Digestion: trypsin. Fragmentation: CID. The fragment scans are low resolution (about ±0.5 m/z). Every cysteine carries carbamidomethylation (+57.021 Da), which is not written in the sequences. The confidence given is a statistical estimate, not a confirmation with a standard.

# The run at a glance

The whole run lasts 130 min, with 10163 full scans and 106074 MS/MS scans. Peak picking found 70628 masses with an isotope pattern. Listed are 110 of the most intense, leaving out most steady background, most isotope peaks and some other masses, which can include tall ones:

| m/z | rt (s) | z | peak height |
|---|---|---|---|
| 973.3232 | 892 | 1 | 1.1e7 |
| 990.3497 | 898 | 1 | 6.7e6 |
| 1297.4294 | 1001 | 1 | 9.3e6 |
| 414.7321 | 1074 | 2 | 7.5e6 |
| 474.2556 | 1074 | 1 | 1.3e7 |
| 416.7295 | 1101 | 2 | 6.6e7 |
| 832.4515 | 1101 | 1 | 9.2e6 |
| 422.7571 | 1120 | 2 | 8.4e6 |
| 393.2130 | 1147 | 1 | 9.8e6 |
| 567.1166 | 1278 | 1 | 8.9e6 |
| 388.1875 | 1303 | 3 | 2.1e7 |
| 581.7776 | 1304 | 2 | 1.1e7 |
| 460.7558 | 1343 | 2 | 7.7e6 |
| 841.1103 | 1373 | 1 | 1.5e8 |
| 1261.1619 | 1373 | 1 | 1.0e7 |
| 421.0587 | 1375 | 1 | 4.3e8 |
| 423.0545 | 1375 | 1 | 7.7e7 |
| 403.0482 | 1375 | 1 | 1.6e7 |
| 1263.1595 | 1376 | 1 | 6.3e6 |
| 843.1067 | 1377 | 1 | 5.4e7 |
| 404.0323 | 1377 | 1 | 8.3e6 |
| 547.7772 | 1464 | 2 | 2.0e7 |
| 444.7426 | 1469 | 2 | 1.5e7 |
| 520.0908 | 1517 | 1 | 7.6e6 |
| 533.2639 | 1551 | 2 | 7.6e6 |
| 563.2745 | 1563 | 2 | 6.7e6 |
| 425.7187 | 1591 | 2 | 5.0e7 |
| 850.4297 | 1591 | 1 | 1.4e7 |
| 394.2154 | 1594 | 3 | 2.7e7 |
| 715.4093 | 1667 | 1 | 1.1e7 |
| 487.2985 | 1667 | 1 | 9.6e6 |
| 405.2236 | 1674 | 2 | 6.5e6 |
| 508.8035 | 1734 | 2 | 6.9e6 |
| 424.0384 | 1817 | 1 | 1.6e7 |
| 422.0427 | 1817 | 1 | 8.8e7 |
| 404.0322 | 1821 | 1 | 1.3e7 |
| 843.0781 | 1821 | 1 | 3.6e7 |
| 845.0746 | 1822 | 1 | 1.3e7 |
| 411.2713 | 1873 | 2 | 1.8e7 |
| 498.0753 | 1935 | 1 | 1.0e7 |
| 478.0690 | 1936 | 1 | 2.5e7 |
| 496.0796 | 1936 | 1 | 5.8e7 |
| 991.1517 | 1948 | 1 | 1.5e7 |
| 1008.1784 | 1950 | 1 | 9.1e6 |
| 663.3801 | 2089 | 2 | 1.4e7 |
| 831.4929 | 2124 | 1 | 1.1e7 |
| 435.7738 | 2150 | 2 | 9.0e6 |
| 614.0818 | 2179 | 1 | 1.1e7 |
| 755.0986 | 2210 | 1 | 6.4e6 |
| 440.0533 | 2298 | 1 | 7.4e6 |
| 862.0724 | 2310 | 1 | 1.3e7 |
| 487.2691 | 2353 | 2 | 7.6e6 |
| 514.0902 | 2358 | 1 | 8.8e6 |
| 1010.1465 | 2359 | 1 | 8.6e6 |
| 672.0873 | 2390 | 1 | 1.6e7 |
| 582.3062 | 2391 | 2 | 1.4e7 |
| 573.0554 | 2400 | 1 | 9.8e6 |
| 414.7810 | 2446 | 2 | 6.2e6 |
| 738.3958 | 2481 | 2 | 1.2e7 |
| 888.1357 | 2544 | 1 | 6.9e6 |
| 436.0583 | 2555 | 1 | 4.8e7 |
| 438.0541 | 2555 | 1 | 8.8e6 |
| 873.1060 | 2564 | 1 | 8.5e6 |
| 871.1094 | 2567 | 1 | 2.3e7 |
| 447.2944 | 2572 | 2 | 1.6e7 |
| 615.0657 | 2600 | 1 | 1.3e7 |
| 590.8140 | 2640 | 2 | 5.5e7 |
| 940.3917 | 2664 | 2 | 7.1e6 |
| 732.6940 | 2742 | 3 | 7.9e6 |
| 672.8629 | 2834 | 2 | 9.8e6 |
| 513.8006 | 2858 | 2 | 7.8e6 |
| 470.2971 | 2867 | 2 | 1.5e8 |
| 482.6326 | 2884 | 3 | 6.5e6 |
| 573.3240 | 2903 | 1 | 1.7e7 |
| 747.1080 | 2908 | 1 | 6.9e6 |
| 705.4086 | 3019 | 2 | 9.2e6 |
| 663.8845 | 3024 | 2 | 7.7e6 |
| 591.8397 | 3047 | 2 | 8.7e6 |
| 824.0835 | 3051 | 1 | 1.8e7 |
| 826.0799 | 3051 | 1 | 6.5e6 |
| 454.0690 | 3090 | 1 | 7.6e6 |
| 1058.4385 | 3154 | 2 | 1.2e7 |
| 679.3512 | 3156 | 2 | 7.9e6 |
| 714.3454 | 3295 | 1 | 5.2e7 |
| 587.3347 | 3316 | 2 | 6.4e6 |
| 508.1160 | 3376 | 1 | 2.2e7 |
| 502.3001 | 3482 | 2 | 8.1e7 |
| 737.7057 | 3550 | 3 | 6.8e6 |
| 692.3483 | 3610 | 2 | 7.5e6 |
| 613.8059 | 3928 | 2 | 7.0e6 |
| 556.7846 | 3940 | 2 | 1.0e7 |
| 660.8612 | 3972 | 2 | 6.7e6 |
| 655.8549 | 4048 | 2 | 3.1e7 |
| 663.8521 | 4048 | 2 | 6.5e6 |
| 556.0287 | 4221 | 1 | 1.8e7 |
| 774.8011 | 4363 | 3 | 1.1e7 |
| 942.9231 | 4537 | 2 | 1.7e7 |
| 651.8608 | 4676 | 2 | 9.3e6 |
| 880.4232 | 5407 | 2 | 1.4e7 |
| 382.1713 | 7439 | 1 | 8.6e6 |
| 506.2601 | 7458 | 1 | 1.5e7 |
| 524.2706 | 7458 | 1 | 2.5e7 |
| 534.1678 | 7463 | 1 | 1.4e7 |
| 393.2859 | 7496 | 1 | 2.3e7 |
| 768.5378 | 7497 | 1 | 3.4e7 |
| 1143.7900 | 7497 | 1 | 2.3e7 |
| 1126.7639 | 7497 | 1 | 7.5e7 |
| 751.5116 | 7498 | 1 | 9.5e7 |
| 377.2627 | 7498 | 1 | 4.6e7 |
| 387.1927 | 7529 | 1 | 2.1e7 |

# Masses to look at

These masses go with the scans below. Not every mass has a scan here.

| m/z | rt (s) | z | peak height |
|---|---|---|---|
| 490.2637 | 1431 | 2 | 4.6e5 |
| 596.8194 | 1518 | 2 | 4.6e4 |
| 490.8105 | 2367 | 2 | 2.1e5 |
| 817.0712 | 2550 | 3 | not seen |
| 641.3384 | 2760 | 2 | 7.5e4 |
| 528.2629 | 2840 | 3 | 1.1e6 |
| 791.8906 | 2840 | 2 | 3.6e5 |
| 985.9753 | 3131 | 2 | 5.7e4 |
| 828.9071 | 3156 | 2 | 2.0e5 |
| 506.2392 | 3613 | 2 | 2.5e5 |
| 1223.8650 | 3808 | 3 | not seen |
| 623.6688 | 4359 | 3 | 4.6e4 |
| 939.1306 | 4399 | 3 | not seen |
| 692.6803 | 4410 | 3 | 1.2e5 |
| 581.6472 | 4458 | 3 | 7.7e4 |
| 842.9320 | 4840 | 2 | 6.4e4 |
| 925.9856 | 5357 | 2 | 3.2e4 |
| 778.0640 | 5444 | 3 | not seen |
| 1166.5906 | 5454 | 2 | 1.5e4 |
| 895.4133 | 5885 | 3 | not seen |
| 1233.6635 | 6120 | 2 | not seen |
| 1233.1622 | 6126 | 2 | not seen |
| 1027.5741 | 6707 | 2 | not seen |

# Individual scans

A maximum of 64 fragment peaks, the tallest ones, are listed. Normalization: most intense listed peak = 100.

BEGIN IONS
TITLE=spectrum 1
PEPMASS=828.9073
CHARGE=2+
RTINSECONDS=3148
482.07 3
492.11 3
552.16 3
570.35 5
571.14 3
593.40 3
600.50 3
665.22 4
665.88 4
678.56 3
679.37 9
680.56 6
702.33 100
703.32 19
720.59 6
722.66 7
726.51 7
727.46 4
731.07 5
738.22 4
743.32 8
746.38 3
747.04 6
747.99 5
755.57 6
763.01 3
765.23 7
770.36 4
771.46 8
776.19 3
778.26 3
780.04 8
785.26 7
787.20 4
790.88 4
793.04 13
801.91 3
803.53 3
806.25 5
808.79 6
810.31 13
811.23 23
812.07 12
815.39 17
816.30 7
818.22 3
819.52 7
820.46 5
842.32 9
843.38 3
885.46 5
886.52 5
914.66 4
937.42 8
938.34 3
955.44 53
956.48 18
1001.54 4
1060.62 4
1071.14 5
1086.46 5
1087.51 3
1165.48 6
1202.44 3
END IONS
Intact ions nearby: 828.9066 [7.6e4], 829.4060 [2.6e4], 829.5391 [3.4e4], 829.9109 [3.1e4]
Fragment assignments:
  492.11 y4
  702.33 y6
  703.32 y6 isotope
  743.32 b7
  815.39 y7
  816.30 y7 isotope
  842.32 b8
  843.38 b8 isotope
  937.42 b9-H2O
  955.44 b9
  956.48 b9 isotope
  1086.46 y10
  1087.51 y10 isotope
Putative IDs:
1. VIDQDGDVIPLSDDR (confidence 0.99)

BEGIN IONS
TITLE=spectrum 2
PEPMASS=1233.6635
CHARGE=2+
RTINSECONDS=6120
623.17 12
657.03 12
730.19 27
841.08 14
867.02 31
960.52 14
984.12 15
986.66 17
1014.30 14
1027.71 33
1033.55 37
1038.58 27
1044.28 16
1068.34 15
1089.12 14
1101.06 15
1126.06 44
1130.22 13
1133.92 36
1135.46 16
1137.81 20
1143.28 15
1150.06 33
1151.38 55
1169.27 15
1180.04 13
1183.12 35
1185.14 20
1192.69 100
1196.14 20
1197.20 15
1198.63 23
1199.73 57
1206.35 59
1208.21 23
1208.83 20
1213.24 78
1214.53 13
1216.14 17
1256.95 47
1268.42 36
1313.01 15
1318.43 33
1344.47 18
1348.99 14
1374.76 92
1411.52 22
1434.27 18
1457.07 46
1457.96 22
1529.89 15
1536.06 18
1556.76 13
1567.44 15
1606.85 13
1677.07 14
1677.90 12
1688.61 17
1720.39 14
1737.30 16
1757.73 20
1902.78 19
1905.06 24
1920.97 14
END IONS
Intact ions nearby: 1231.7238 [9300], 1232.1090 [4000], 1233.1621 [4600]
Fragment assignments:
  1014.30 y10
  1126.06 y22++
  1183.12 y23++
  1198.63 y12
  1920.97 b19
Putative IDs:
1. TIEVGVFTGYSLLATALALPEDGK selected as M+1 (confidence 0.40)
2. M[Oxidation]VEAHASSAVVAVGNKPRGILTSR (confidence 0.10)
More than one sequence is compatible with the scan.

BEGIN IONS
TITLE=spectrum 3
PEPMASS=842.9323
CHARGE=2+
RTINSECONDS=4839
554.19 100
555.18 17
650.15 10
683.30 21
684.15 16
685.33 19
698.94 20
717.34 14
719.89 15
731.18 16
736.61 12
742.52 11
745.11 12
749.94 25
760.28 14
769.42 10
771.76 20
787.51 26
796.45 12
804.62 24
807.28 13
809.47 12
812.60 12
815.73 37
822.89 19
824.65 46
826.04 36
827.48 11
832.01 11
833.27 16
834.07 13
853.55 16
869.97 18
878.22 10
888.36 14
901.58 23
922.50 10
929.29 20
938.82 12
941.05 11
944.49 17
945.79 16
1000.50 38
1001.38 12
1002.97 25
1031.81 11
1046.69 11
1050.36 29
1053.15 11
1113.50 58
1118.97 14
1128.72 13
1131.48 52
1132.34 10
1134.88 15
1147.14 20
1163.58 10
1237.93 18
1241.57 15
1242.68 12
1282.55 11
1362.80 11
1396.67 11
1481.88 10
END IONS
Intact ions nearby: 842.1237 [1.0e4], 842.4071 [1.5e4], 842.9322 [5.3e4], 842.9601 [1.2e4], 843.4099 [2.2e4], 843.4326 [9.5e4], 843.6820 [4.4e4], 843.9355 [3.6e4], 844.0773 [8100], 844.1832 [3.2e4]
Fragment assignments:
  554.19 y4
  683.30 y5
  685.33 b7
  742.52 b8
  796.45 y6
  1000.50 y8
  1001.38 y8 isotope
  1113.50 y9
  1131.48 b11
  1132.34 b11 isotope
  1241.57 y10
  1242.68 y10 isotope
Putative IDs:
1. AGDSIQLGFLEPFYK (confidence 0.99)

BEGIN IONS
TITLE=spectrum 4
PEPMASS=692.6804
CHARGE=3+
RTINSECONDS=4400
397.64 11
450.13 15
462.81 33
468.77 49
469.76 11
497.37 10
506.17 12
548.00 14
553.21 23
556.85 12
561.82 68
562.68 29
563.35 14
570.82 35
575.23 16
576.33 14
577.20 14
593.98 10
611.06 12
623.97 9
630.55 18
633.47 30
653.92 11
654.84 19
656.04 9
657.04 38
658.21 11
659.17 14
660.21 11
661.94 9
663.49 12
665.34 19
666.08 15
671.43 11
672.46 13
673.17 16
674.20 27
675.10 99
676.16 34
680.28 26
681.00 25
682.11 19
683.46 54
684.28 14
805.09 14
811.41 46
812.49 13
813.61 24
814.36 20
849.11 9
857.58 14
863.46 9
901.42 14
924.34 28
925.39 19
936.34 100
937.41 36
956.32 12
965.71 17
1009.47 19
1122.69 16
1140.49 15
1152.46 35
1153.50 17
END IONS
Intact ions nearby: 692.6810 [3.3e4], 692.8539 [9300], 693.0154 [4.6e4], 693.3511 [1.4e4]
Fragment assignments:
  450.13 y4
  462.81 b8++
  468.77 y8++
  506.17 b9++
  561.82 b10-H2O++
  570.82 b10++
  633.47 y11++
  811.41 b7
  812.49 b7 isotope
  857.58 b15++
  924.34 b8
  925.39 b8 isotope
  936.34 y8
  937.41 y8 isotope
  1140.49 b10
  1152.46 y10
  1153.50 y10 isotope
Putative IDs:
1. AHLFDNILSEPEFLSDTK (confidence 0.99)

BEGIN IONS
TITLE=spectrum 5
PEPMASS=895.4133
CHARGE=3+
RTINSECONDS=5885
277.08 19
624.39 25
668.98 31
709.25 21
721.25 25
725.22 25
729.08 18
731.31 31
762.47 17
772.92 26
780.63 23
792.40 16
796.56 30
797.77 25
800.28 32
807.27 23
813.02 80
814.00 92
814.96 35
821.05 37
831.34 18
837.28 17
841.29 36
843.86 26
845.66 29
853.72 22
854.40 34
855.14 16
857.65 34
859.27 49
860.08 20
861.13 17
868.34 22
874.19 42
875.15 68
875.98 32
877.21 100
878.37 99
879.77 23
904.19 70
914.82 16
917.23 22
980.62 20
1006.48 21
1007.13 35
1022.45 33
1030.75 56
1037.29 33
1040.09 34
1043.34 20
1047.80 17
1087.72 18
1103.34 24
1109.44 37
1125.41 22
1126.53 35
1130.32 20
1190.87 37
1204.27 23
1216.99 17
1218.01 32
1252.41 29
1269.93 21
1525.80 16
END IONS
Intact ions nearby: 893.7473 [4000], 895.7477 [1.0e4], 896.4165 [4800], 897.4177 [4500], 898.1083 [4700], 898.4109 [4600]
Fragment assignments:
  624.39 y6
  725.22 y7
  731.31 y14++
  841.29 b16++
  875.15 b8
  875.98 b8 isotope
  914.82 b17++
  980.62 b18++
  1030.75 b19++
  1109.44 b21++
  1190.87 b22++
  1216.99 b23-H2O++
  1269.93 b24++
  1525.80 b14
Putative IDs:
1. VPDFVEGMVYSATEGVM[Oxidation]MTGVYASK (confidence 0.35)
2. VPDFVEGMVYSATEGVMM[Oxidation]TGVYASK (confidence 0.20)
Localization is not certain.

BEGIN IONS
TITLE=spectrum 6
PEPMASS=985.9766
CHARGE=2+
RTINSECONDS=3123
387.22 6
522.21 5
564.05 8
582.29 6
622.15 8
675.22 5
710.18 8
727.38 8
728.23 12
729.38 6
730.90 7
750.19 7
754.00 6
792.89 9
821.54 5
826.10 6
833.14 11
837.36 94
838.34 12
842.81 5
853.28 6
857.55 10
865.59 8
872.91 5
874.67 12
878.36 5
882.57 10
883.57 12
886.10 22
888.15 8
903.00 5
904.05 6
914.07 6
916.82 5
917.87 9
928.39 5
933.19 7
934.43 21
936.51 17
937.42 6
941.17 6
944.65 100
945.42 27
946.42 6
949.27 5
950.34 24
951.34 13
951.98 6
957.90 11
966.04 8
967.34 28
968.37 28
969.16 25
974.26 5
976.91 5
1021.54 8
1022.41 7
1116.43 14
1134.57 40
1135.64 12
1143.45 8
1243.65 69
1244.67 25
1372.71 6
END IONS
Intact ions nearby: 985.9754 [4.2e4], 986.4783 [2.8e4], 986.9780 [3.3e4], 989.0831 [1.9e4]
Fragment assignments:
  522.21 y4-NH3
  710.18 b7-H2O
  728.23 b7
  729.38 b7 isotope
  837.36 y7
  838.34 y7 isotope
  857.55 y15++
  886.10 y16++
  950.34 y8
  951.34 y8 isotope
  976.91 p-H2O++
  1021.54 b10
  1134.57 b11
  1135.64 b11 isotope
  1243.65 y11
  1244.67 y11 isotope
  1372.71 y12
Putative IDs:
1. SLGPDEEPPVIPSNNYSR (confidence 0.90)

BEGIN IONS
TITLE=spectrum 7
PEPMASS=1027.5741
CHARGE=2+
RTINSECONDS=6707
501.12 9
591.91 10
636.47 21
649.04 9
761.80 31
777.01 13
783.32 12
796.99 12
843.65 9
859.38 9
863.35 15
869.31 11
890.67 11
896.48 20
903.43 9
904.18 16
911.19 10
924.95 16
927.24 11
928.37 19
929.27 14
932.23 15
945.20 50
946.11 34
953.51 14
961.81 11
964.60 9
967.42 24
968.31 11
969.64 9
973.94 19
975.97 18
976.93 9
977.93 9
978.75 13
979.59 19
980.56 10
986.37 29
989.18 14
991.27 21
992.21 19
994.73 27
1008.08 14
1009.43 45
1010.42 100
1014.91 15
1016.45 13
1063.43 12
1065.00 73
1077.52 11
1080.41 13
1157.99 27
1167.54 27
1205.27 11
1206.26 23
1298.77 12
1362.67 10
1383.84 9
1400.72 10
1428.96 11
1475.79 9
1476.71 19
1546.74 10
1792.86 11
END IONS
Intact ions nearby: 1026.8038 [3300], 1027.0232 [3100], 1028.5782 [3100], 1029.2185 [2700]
Fragment assignments:
  636.47 y6
  761.80 y15++
  783.32 y7
  869.31 b10-H2O
  896.48 y8
  967.42 y9
  968.31 y9 isotope
  1080.41 y10
  1167.54 y11
  1362.67 y13-NH3
  1400.72 b15-H2O
  1475.79 b16
  1546.74 b17
  1792.86 b19
Putative IDs:
1. GFAIGSAALVSLALFGAFVSR (confidence 0.90)

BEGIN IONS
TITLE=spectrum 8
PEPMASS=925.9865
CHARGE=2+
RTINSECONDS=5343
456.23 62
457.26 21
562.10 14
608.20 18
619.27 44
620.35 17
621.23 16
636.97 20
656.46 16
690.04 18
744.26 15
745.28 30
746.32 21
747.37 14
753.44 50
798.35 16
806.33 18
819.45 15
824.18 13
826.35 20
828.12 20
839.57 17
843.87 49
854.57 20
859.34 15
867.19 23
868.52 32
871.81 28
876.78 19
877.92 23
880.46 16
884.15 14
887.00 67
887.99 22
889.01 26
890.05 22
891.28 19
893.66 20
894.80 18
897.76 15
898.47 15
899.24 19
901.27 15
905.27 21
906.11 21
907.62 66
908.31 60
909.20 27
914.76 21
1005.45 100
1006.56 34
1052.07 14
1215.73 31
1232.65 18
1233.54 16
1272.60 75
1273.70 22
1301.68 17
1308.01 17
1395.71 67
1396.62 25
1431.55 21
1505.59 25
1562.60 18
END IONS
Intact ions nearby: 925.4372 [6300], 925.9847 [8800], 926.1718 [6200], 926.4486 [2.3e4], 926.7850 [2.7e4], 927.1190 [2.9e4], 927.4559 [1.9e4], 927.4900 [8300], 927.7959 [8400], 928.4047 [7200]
Fragment assignments:
  456.23 y4
  457.26 y4 isotope
  619.27 y5
  620.35 y5 isotope
  806.33 b8
  819.45 y7
  1232.65 b12
  1233.54 b12 isotope
  1395.71 b13
  1396.62 b13 isotope
Putative IDs:
1. [Gln->pyro-Glu]-QPVDVVQGIIEAYPSPR (confidence 0.90)

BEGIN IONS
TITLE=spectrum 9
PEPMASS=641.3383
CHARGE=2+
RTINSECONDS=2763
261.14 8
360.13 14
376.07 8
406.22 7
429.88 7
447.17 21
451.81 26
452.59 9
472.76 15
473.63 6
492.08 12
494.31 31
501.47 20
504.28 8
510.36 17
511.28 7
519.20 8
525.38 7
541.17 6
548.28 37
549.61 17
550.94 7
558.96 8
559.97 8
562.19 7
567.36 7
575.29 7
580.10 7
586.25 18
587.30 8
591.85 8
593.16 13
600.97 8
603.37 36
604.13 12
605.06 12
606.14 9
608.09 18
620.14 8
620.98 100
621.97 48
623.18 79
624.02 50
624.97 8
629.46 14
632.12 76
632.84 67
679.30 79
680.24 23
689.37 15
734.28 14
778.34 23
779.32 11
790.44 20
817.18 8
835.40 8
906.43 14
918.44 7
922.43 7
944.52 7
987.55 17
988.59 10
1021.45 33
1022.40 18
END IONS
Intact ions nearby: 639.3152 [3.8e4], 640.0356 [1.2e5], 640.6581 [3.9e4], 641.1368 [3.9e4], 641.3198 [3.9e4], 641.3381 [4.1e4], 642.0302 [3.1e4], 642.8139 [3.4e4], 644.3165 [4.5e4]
Fragment assignments:
  406.22 y4
  492.08 b4
  510.36 y10++
  519.20 y5
  575.29 b5-H2O
  593.16 b5
  689.37 y7
  790.44 y8
  918.44 y9
Putative IDs:
1. FDTQTGLLTGTK (confidence 0.90)

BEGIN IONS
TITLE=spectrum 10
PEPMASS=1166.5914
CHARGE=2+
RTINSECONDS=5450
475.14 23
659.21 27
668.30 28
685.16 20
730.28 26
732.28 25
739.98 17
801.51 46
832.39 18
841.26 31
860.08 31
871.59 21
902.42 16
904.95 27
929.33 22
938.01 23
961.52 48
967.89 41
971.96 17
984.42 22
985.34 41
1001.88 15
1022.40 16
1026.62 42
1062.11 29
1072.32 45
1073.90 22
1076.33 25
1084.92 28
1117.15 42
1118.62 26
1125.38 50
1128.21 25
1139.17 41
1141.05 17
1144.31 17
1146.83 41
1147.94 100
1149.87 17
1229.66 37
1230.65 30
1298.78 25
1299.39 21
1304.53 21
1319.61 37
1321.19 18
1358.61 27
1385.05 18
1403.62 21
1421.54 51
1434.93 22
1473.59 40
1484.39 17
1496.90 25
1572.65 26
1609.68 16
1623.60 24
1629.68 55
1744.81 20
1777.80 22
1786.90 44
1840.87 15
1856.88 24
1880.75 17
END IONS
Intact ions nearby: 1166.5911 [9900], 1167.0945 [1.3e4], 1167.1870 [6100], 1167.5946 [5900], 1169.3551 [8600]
Fragment assignments:
  475.14 y3
  659.21 y5
  685.16 b8-H2O
  730.28 y6
  732.28 a9
  801.51 y7
  841.26 b10-H2O
  985.34 y19++
  1229.66 y11
  1230.65 y11 isotope
  1358.61 y12
  1473.59 y13
  1572.65 y14
  1629.68 y15
  1786.90 b19
  1856.88 y18
Putative IDs:
1. AFSGLGGLGVDEPTMVAALANWR (confidence 0.99)

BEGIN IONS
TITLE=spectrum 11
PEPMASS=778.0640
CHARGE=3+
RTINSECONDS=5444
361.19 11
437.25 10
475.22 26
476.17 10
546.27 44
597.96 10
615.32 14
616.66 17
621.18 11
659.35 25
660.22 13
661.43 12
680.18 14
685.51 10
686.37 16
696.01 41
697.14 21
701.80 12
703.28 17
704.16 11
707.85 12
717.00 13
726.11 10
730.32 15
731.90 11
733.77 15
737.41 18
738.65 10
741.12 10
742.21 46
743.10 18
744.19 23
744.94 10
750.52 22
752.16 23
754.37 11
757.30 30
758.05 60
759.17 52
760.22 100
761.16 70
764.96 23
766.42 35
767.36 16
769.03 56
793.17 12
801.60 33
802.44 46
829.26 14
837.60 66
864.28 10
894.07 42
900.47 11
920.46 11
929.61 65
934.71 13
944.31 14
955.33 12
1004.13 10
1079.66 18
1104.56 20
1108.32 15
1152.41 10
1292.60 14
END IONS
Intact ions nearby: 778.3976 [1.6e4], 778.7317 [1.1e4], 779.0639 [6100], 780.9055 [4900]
The same neutral mass as scan 10, in a different charge state and at about the same time. The peaks in common include that scan's y3, y5 and y6.
Fragment assignments:
  361.19 y2
  475.22 y3
  546.27 y4
  615.32 y11++
  659.35 y5
  660.22 y5 isotope
  680.18 y12++
  703.28 b8
  707.85 b15-H2O++
  717.00 b15++
  730.32 y6
  737.41 y13++
  766.42 b16++
  801.60 y7 or b17++
  837.60 b18++
  894.07 b19++
  900.47 y8
  929.61 b20++
  1079.66 b22++
Putative IDs:
1. AFSGLGGLGVDEPTMVAALANWR (confidence 0.99)

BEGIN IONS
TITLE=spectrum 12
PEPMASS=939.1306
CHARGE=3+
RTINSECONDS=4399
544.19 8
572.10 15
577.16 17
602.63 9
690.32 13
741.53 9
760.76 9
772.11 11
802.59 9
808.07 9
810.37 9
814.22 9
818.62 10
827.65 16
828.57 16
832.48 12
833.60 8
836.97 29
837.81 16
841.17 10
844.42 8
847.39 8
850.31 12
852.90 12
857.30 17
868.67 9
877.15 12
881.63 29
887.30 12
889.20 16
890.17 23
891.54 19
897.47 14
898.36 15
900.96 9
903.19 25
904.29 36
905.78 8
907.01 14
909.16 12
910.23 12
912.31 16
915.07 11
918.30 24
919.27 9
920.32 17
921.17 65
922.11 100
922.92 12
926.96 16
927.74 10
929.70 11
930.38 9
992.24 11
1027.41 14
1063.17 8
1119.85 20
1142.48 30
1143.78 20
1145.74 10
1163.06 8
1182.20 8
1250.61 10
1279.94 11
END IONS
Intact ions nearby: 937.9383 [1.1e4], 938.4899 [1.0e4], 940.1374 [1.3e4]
Fragment assignments:
  577.16 y5
  690.32 y6
  832.48 y8
  836.97 b16++
  903.19 y9
  921.17 b18++
  992.24 b20++
  1027.41 b21++ or y11-H2O
  1063.17 b22++
  1142.48 y12
  1163.06 b24++
Putative IDs:
1. GGEKENLDLSDLNSSLPAAAAALSAEDR selected as M+1 (confidence 0.90)

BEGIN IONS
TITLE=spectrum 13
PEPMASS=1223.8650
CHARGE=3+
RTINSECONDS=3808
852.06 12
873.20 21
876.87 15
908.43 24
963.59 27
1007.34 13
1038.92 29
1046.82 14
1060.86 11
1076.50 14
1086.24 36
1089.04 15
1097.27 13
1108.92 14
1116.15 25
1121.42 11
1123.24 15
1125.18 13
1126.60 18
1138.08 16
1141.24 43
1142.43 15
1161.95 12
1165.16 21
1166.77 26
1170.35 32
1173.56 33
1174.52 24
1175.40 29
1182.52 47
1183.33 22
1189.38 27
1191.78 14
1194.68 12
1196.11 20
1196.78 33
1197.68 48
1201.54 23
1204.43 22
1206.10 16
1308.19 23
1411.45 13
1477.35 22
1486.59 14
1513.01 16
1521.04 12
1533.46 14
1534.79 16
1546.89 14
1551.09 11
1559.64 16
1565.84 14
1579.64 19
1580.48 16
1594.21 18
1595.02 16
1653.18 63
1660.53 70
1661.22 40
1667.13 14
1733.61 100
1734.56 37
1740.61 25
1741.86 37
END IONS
Fragment assignments: no assignments
Putative IDs: unassigned

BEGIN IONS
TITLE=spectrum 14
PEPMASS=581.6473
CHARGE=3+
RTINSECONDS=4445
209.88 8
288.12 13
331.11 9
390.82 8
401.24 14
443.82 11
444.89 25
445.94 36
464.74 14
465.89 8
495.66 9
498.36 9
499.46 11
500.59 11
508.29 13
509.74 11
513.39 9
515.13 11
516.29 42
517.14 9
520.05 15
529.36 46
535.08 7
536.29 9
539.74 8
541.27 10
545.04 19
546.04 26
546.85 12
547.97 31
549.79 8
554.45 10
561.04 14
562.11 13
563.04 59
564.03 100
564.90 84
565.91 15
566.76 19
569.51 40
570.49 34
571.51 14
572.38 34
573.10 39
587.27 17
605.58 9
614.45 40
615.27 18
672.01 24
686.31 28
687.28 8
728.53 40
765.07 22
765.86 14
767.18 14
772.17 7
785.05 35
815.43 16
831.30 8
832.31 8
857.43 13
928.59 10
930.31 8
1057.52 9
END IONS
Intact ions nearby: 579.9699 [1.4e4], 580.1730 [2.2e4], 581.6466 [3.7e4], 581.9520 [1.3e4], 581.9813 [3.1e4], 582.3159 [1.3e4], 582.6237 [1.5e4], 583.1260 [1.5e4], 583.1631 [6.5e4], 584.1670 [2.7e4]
Fragment assignments:
  288.12 y2
  401.24 y3
  443.82 y8++
  464.74 b8++
  508.29 y9++
  516.29 y4
  517.14 y4 isotope
  529.36 b9++
  547.97 y14+++
  587.27 y5 or a5
  614.45 b11++
  672.01 b12++
  686.31 y6 or y12++
  728.53 b13++
  785.05 b14++
  815.43 y7
  857.43 b7
  928.59 b8
  1057.52 b9
Putative IDs:
1. TRDELIEAEVADLLR (confidence 0.99)

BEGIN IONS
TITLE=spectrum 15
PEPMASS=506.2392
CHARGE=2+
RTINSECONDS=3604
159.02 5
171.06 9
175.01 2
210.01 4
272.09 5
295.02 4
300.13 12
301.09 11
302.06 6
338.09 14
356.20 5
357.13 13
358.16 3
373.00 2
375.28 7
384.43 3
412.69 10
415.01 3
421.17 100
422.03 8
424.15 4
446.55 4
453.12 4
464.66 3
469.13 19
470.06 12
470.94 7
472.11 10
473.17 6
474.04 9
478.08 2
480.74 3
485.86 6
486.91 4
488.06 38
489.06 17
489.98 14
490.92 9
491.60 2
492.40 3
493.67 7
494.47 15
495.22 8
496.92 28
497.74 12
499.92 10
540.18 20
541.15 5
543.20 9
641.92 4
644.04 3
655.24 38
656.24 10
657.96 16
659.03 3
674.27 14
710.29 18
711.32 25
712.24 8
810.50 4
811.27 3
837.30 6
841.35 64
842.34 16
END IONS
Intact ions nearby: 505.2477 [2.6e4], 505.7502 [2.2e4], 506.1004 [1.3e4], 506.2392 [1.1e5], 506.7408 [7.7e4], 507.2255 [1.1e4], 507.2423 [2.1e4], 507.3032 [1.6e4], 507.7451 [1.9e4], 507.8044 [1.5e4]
Fragment assignments:
  159.02 Imm-W
  171.06 b2
  175.01 y1
  338.09 y2
  357.13 b3
  358.16 b3 isotope
  421.17 y6++
  469.13 y3
  472.11 b4
  540.18 y4
  541.15 y4 isotope
  543.20 b5
  655.24 y5
  674.27 b6
  837.30 b7
  841.35 y6
  842.34 y6 isotope
Putative IDs:
1. GLWDAMYR (confidence 0.99)

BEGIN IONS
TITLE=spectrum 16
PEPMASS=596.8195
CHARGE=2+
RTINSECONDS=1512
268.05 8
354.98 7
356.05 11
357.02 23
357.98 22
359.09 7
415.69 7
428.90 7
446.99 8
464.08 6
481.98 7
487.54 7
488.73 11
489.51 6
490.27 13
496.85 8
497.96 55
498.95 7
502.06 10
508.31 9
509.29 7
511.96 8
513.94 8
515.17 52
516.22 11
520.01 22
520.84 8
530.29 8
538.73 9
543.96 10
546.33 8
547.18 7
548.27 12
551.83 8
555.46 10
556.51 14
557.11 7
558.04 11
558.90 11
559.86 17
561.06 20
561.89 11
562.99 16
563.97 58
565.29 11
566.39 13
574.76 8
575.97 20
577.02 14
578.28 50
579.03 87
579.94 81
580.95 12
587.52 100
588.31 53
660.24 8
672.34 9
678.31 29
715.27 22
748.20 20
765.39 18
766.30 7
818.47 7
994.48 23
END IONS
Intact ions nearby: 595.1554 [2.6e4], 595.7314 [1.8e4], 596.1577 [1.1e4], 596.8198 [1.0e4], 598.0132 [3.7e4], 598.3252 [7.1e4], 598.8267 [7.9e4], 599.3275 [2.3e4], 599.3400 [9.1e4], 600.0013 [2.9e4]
Fragment assignments:
  497.96 y9++
  515.17 y5
  516.22 y5 isotope
  587.52 p-H2O++
  660.24 b6-H2O or y6-H2O
  678.31 y6 or b6
  765.39 y7
  766.30 y7 isotope
  818.47 a8
  994.48 y9
Putative IDs:
1. VVTQSYPAATR (confidence 0.80)

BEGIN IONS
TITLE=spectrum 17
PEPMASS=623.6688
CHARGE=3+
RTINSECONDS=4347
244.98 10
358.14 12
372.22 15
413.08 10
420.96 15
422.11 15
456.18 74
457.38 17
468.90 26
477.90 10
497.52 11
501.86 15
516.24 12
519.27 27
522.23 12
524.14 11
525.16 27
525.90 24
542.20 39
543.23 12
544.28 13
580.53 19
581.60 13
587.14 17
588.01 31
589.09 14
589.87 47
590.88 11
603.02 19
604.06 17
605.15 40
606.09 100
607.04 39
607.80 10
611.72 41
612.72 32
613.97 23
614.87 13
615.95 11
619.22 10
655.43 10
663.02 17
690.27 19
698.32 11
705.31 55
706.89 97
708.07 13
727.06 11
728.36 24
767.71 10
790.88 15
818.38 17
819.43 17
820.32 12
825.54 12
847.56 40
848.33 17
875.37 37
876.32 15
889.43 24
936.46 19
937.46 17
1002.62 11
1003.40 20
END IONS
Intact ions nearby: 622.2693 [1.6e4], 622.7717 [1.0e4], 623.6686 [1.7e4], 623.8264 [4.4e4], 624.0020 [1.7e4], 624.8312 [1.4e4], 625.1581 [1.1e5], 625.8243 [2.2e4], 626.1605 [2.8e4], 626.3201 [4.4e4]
Fragment assignments:
  422.11 b4-H2O
  456.18 y4
  457.38 y4 isotope
  468.90 b9++
  522.23 b5-NH3
  525.16 b10++
  589.87 b11++
  619.22 y5
  690.27 y6
  706.89 b13++
  847.56 b16++
  936.46 b9
Putative IDs:
1. QPVDVVQGIIEAYPSPR selected as M+1 (confidence 0.90)

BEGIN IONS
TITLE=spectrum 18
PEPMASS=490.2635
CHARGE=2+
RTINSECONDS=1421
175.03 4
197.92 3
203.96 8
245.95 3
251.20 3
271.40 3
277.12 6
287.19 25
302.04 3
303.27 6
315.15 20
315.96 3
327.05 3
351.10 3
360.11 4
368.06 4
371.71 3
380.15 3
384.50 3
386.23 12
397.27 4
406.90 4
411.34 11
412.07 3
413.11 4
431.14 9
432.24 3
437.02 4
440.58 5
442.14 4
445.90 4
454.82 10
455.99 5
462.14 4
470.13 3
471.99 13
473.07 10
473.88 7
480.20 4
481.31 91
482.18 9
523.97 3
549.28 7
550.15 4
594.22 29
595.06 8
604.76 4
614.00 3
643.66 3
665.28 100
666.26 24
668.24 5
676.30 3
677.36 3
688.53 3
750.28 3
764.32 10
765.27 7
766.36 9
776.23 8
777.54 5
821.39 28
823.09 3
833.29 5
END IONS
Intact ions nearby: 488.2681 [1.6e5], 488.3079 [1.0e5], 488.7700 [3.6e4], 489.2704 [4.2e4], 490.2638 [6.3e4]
Fragment assignments:
  197.92 b3-H2O
  203.96 y2
  287.19 a4
  303.27 y3
  315.15 b4
  368.06 b5-H2O
  386.23 b5
  411.34 y8++
  431.14 y4
  432.24 y4 isotope
  454.82 y9++
  481.31 p-H2O++
  549.28 b6
  594.22 y5
  595.06 y5 isotope
  665.28 y6
  666.26 y6 isotope
  677.36 b7
  764.32 y7
  776.23 b8
  821.39 y8
  833.29 b9
Putative IDs:
1. ASGVAYQVGK (confidence 0.99)

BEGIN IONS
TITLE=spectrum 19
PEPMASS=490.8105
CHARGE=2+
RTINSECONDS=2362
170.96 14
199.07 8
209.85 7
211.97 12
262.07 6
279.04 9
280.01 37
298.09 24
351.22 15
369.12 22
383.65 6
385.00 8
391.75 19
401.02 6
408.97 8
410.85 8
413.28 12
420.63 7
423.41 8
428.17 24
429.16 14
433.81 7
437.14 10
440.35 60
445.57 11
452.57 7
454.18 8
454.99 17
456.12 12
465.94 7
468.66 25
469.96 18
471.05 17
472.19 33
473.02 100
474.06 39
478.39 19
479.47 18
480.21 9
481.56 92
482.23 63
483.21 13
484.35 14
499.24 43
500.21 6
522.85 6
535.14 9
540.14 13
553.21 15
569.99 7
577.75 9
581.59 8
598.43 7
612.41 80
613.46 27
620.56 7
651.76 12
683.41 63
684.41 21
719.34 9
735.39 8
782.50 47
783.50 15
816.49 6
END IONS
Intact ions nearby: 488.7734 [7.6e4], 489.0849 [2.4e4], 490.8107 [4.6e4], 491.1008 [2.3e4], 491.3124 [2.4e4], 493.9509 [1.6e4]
Fragment assignments:
  170.96 a2
  199.07 b2
  280.01 b3-H2O
  298.09 b3
  351.22 b4-H2O
  369.12 b4
  391.75 y8++
  428.17 y4
  440.35 y9++
  481.56 p-H2O++
  499.24 y5
  500.21 y5 isotope
  553.21 b6
  612.41 y6
  613.46 y6 isotope
  683.41 y7
  684.41 y7 isotope
  735.39 a8
  782.50 y8
  783.50 y8 isotope
  816.49 b9-H2O
Putative IDs:
1. TPVALAPIAK (confidence 0.99)

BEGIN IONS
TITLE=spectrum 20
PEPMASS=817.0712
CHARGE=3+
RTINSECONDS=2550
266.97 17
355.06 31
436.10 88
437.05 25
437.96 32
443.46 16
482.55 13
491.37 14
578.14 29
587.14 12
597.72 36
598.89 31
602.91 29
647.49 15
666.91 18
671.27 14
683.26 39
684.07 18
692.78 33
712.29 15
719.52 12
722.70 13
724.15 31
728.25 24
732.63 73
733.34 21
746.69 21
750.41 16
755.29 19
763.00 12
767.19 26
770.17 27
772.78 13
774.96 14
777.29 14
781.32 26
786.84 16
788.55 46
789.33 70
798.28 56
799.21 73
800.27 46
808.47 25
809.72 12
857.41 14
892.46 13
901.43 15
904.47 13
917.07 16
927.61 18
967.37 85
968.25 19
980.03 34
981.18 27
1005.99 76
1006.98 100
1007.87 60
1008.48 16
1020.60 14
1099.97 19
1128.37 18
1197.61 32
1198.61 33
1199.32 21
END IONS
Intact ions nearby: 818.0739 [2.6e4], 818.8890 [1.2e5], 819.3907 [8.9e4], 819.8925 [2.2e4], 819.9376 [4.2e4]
Fragment assignments:
  491.37 y4
  578.14 y5
  692.78 b13++
  763.00 y22+++
  777.29 b15++
  857.41 b16++
  901.43 b17++
  927.61 b18-H2O++
  967.37 y9
  968.25 y9 isotope
  980.03 b19++
  1008.48 y19++
Putative IDs:
1. YVTAQVIHTPTATVACSASSQEK (confidence 0.90)

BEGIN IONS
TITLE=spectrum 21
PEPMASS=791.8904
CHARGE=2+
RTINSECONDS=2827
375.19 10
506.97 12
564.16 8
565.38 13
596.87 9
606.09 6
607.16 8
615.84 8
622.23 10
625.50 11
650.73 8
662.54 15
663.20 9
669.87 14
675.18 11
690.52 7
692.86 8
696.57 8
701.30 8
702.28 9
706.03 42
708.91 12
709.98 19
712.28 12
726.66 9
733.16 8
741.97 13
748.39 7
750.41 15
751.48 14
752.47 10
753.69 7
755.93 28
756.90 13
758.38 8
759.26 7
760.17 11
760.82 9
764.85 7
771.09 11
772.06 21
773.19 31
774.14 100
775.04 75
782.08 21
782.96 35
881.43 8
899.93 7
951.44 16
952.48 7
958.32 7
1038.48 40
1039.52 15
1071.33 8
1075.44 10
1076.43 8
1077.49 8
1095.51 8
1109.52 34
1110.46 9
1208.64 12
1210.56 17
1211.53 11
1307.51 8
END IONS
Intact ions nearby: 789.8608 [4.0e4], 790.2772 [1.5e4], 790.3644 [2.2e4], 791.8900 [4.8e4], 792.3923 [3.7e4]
Fragment assignments:
  375.19 y3
  662.54 y11++
  706.03 y12++
  782.96 p-H2O++
  951.44 y7
  952.48 y7 isotope
  958.32 b9
  1038.48 y8
  1039.52 y8 isotope
  1095.51 b10
  1109.52 y9
  1110.46 y9 isotope
  1208.64 b11
  1210.56 y10
  1211.53 y10 isotope
  1307.51 b12
Putative IDs:
1. GDSLTASYYHIVEK (confidence 0.99)

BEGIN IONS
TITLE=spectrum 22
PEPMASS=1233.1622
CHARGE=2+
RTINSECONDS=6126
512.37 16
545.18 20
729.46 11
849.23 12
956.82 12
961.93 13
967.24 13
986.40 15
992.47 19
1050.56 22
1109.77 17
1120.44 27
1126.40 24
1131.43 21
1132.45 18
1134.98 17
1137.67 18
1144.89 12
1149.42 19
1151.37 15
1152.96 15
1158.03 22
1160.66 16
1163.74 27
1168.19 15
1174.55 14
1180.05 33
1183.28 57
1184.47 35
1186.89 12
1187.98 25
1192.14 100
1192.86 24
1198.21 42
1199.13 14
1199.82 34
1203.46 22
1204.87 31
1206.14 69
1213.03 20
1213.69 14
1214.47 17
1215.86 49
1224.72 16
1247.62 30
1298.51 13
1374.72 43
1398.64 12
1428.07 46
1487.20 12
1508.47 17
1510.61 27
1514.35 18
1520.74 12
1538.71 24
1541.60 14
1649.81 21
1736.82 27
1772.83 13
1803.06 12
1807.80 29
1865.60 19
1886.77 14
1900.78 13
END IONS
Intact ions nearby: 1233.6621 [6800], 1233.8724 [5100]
Fragment assignments:
  545.18 y5
  729.46 y7
  1126.40 a11
  1198.21 y12
  1199.13 y12 isotope
  1398.64 y14
  1736.82 b17
  1807.80 b18
Putative IDs:
1. TIEVGVFTGYSLLATALALPEDGK (confidence 0.80)
2. HPGVPYIVFPGNVGNSTALAEVVK (confidence 0.10)
More than one sequence is compatible with the scan.

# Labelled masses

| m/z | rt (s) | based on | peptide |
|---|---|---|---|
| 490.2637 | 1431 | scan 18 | ASGVAYQVGK |
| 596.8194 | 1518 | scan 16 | VVTQSYPAATR (uncertain) |
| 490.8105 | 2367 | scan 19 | TPVALAPIAK |
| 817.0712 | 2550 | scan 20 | YVTAQVIHTPTATVACSASSQEK |
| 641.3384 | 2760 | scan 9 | FDTQTGLLTGTK |
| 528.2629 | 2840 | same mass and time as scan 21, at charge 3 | GDSLTASYYHIVEK |
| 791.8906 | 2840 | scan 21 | GDSLTASYYHIVEK |
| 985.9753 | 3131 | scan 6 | SLGPDEEPPVIPSNNYSR |
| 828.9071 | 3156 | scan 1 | VIDQDGDVIPLSDDR |
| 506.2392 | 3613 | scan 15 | GLWDAMYR |
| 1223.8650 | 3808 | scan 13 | no label |
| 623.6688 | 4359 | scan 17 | QPVDVVQGIIEAYPSPR selected as M+1 |
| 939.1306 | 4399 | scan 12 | GGEKENLDLSDLNSSLPAAAAALSAEDR selected as M+1 |
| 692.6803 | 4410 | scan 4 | AHLFDNILSEPEFLSDTK |
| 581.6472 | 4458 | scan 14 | TRDELIEAEVADLLR |
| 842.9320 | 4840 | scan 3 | AGDSIQLGFLEPFYK |
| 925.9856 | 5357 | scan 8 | [Gln->pyro-Glu]-QPVDVVQGIIEAYPSPR |
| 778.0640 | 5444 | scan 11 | AFSGLGGLGVDEPTMVAALANWR |
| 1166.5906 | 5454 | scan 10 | AFSGLGGLGVDEPTMVAALANWR |
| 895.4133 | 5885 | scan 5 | VPDFVEGMVYSATEGVM[Oxidation]MTGVYASK (only a guess) |
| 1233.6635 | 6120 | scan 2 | TIEVGVFTGYSLLATALALPEDGK selected as M+1 (only a guess) |
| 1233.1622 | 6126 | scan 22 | TIEVGVFTGYSLLATALALPEDGK (uncertain) |
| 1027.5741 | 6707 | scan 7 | GFAIGSAALVSLALFGAFVSR |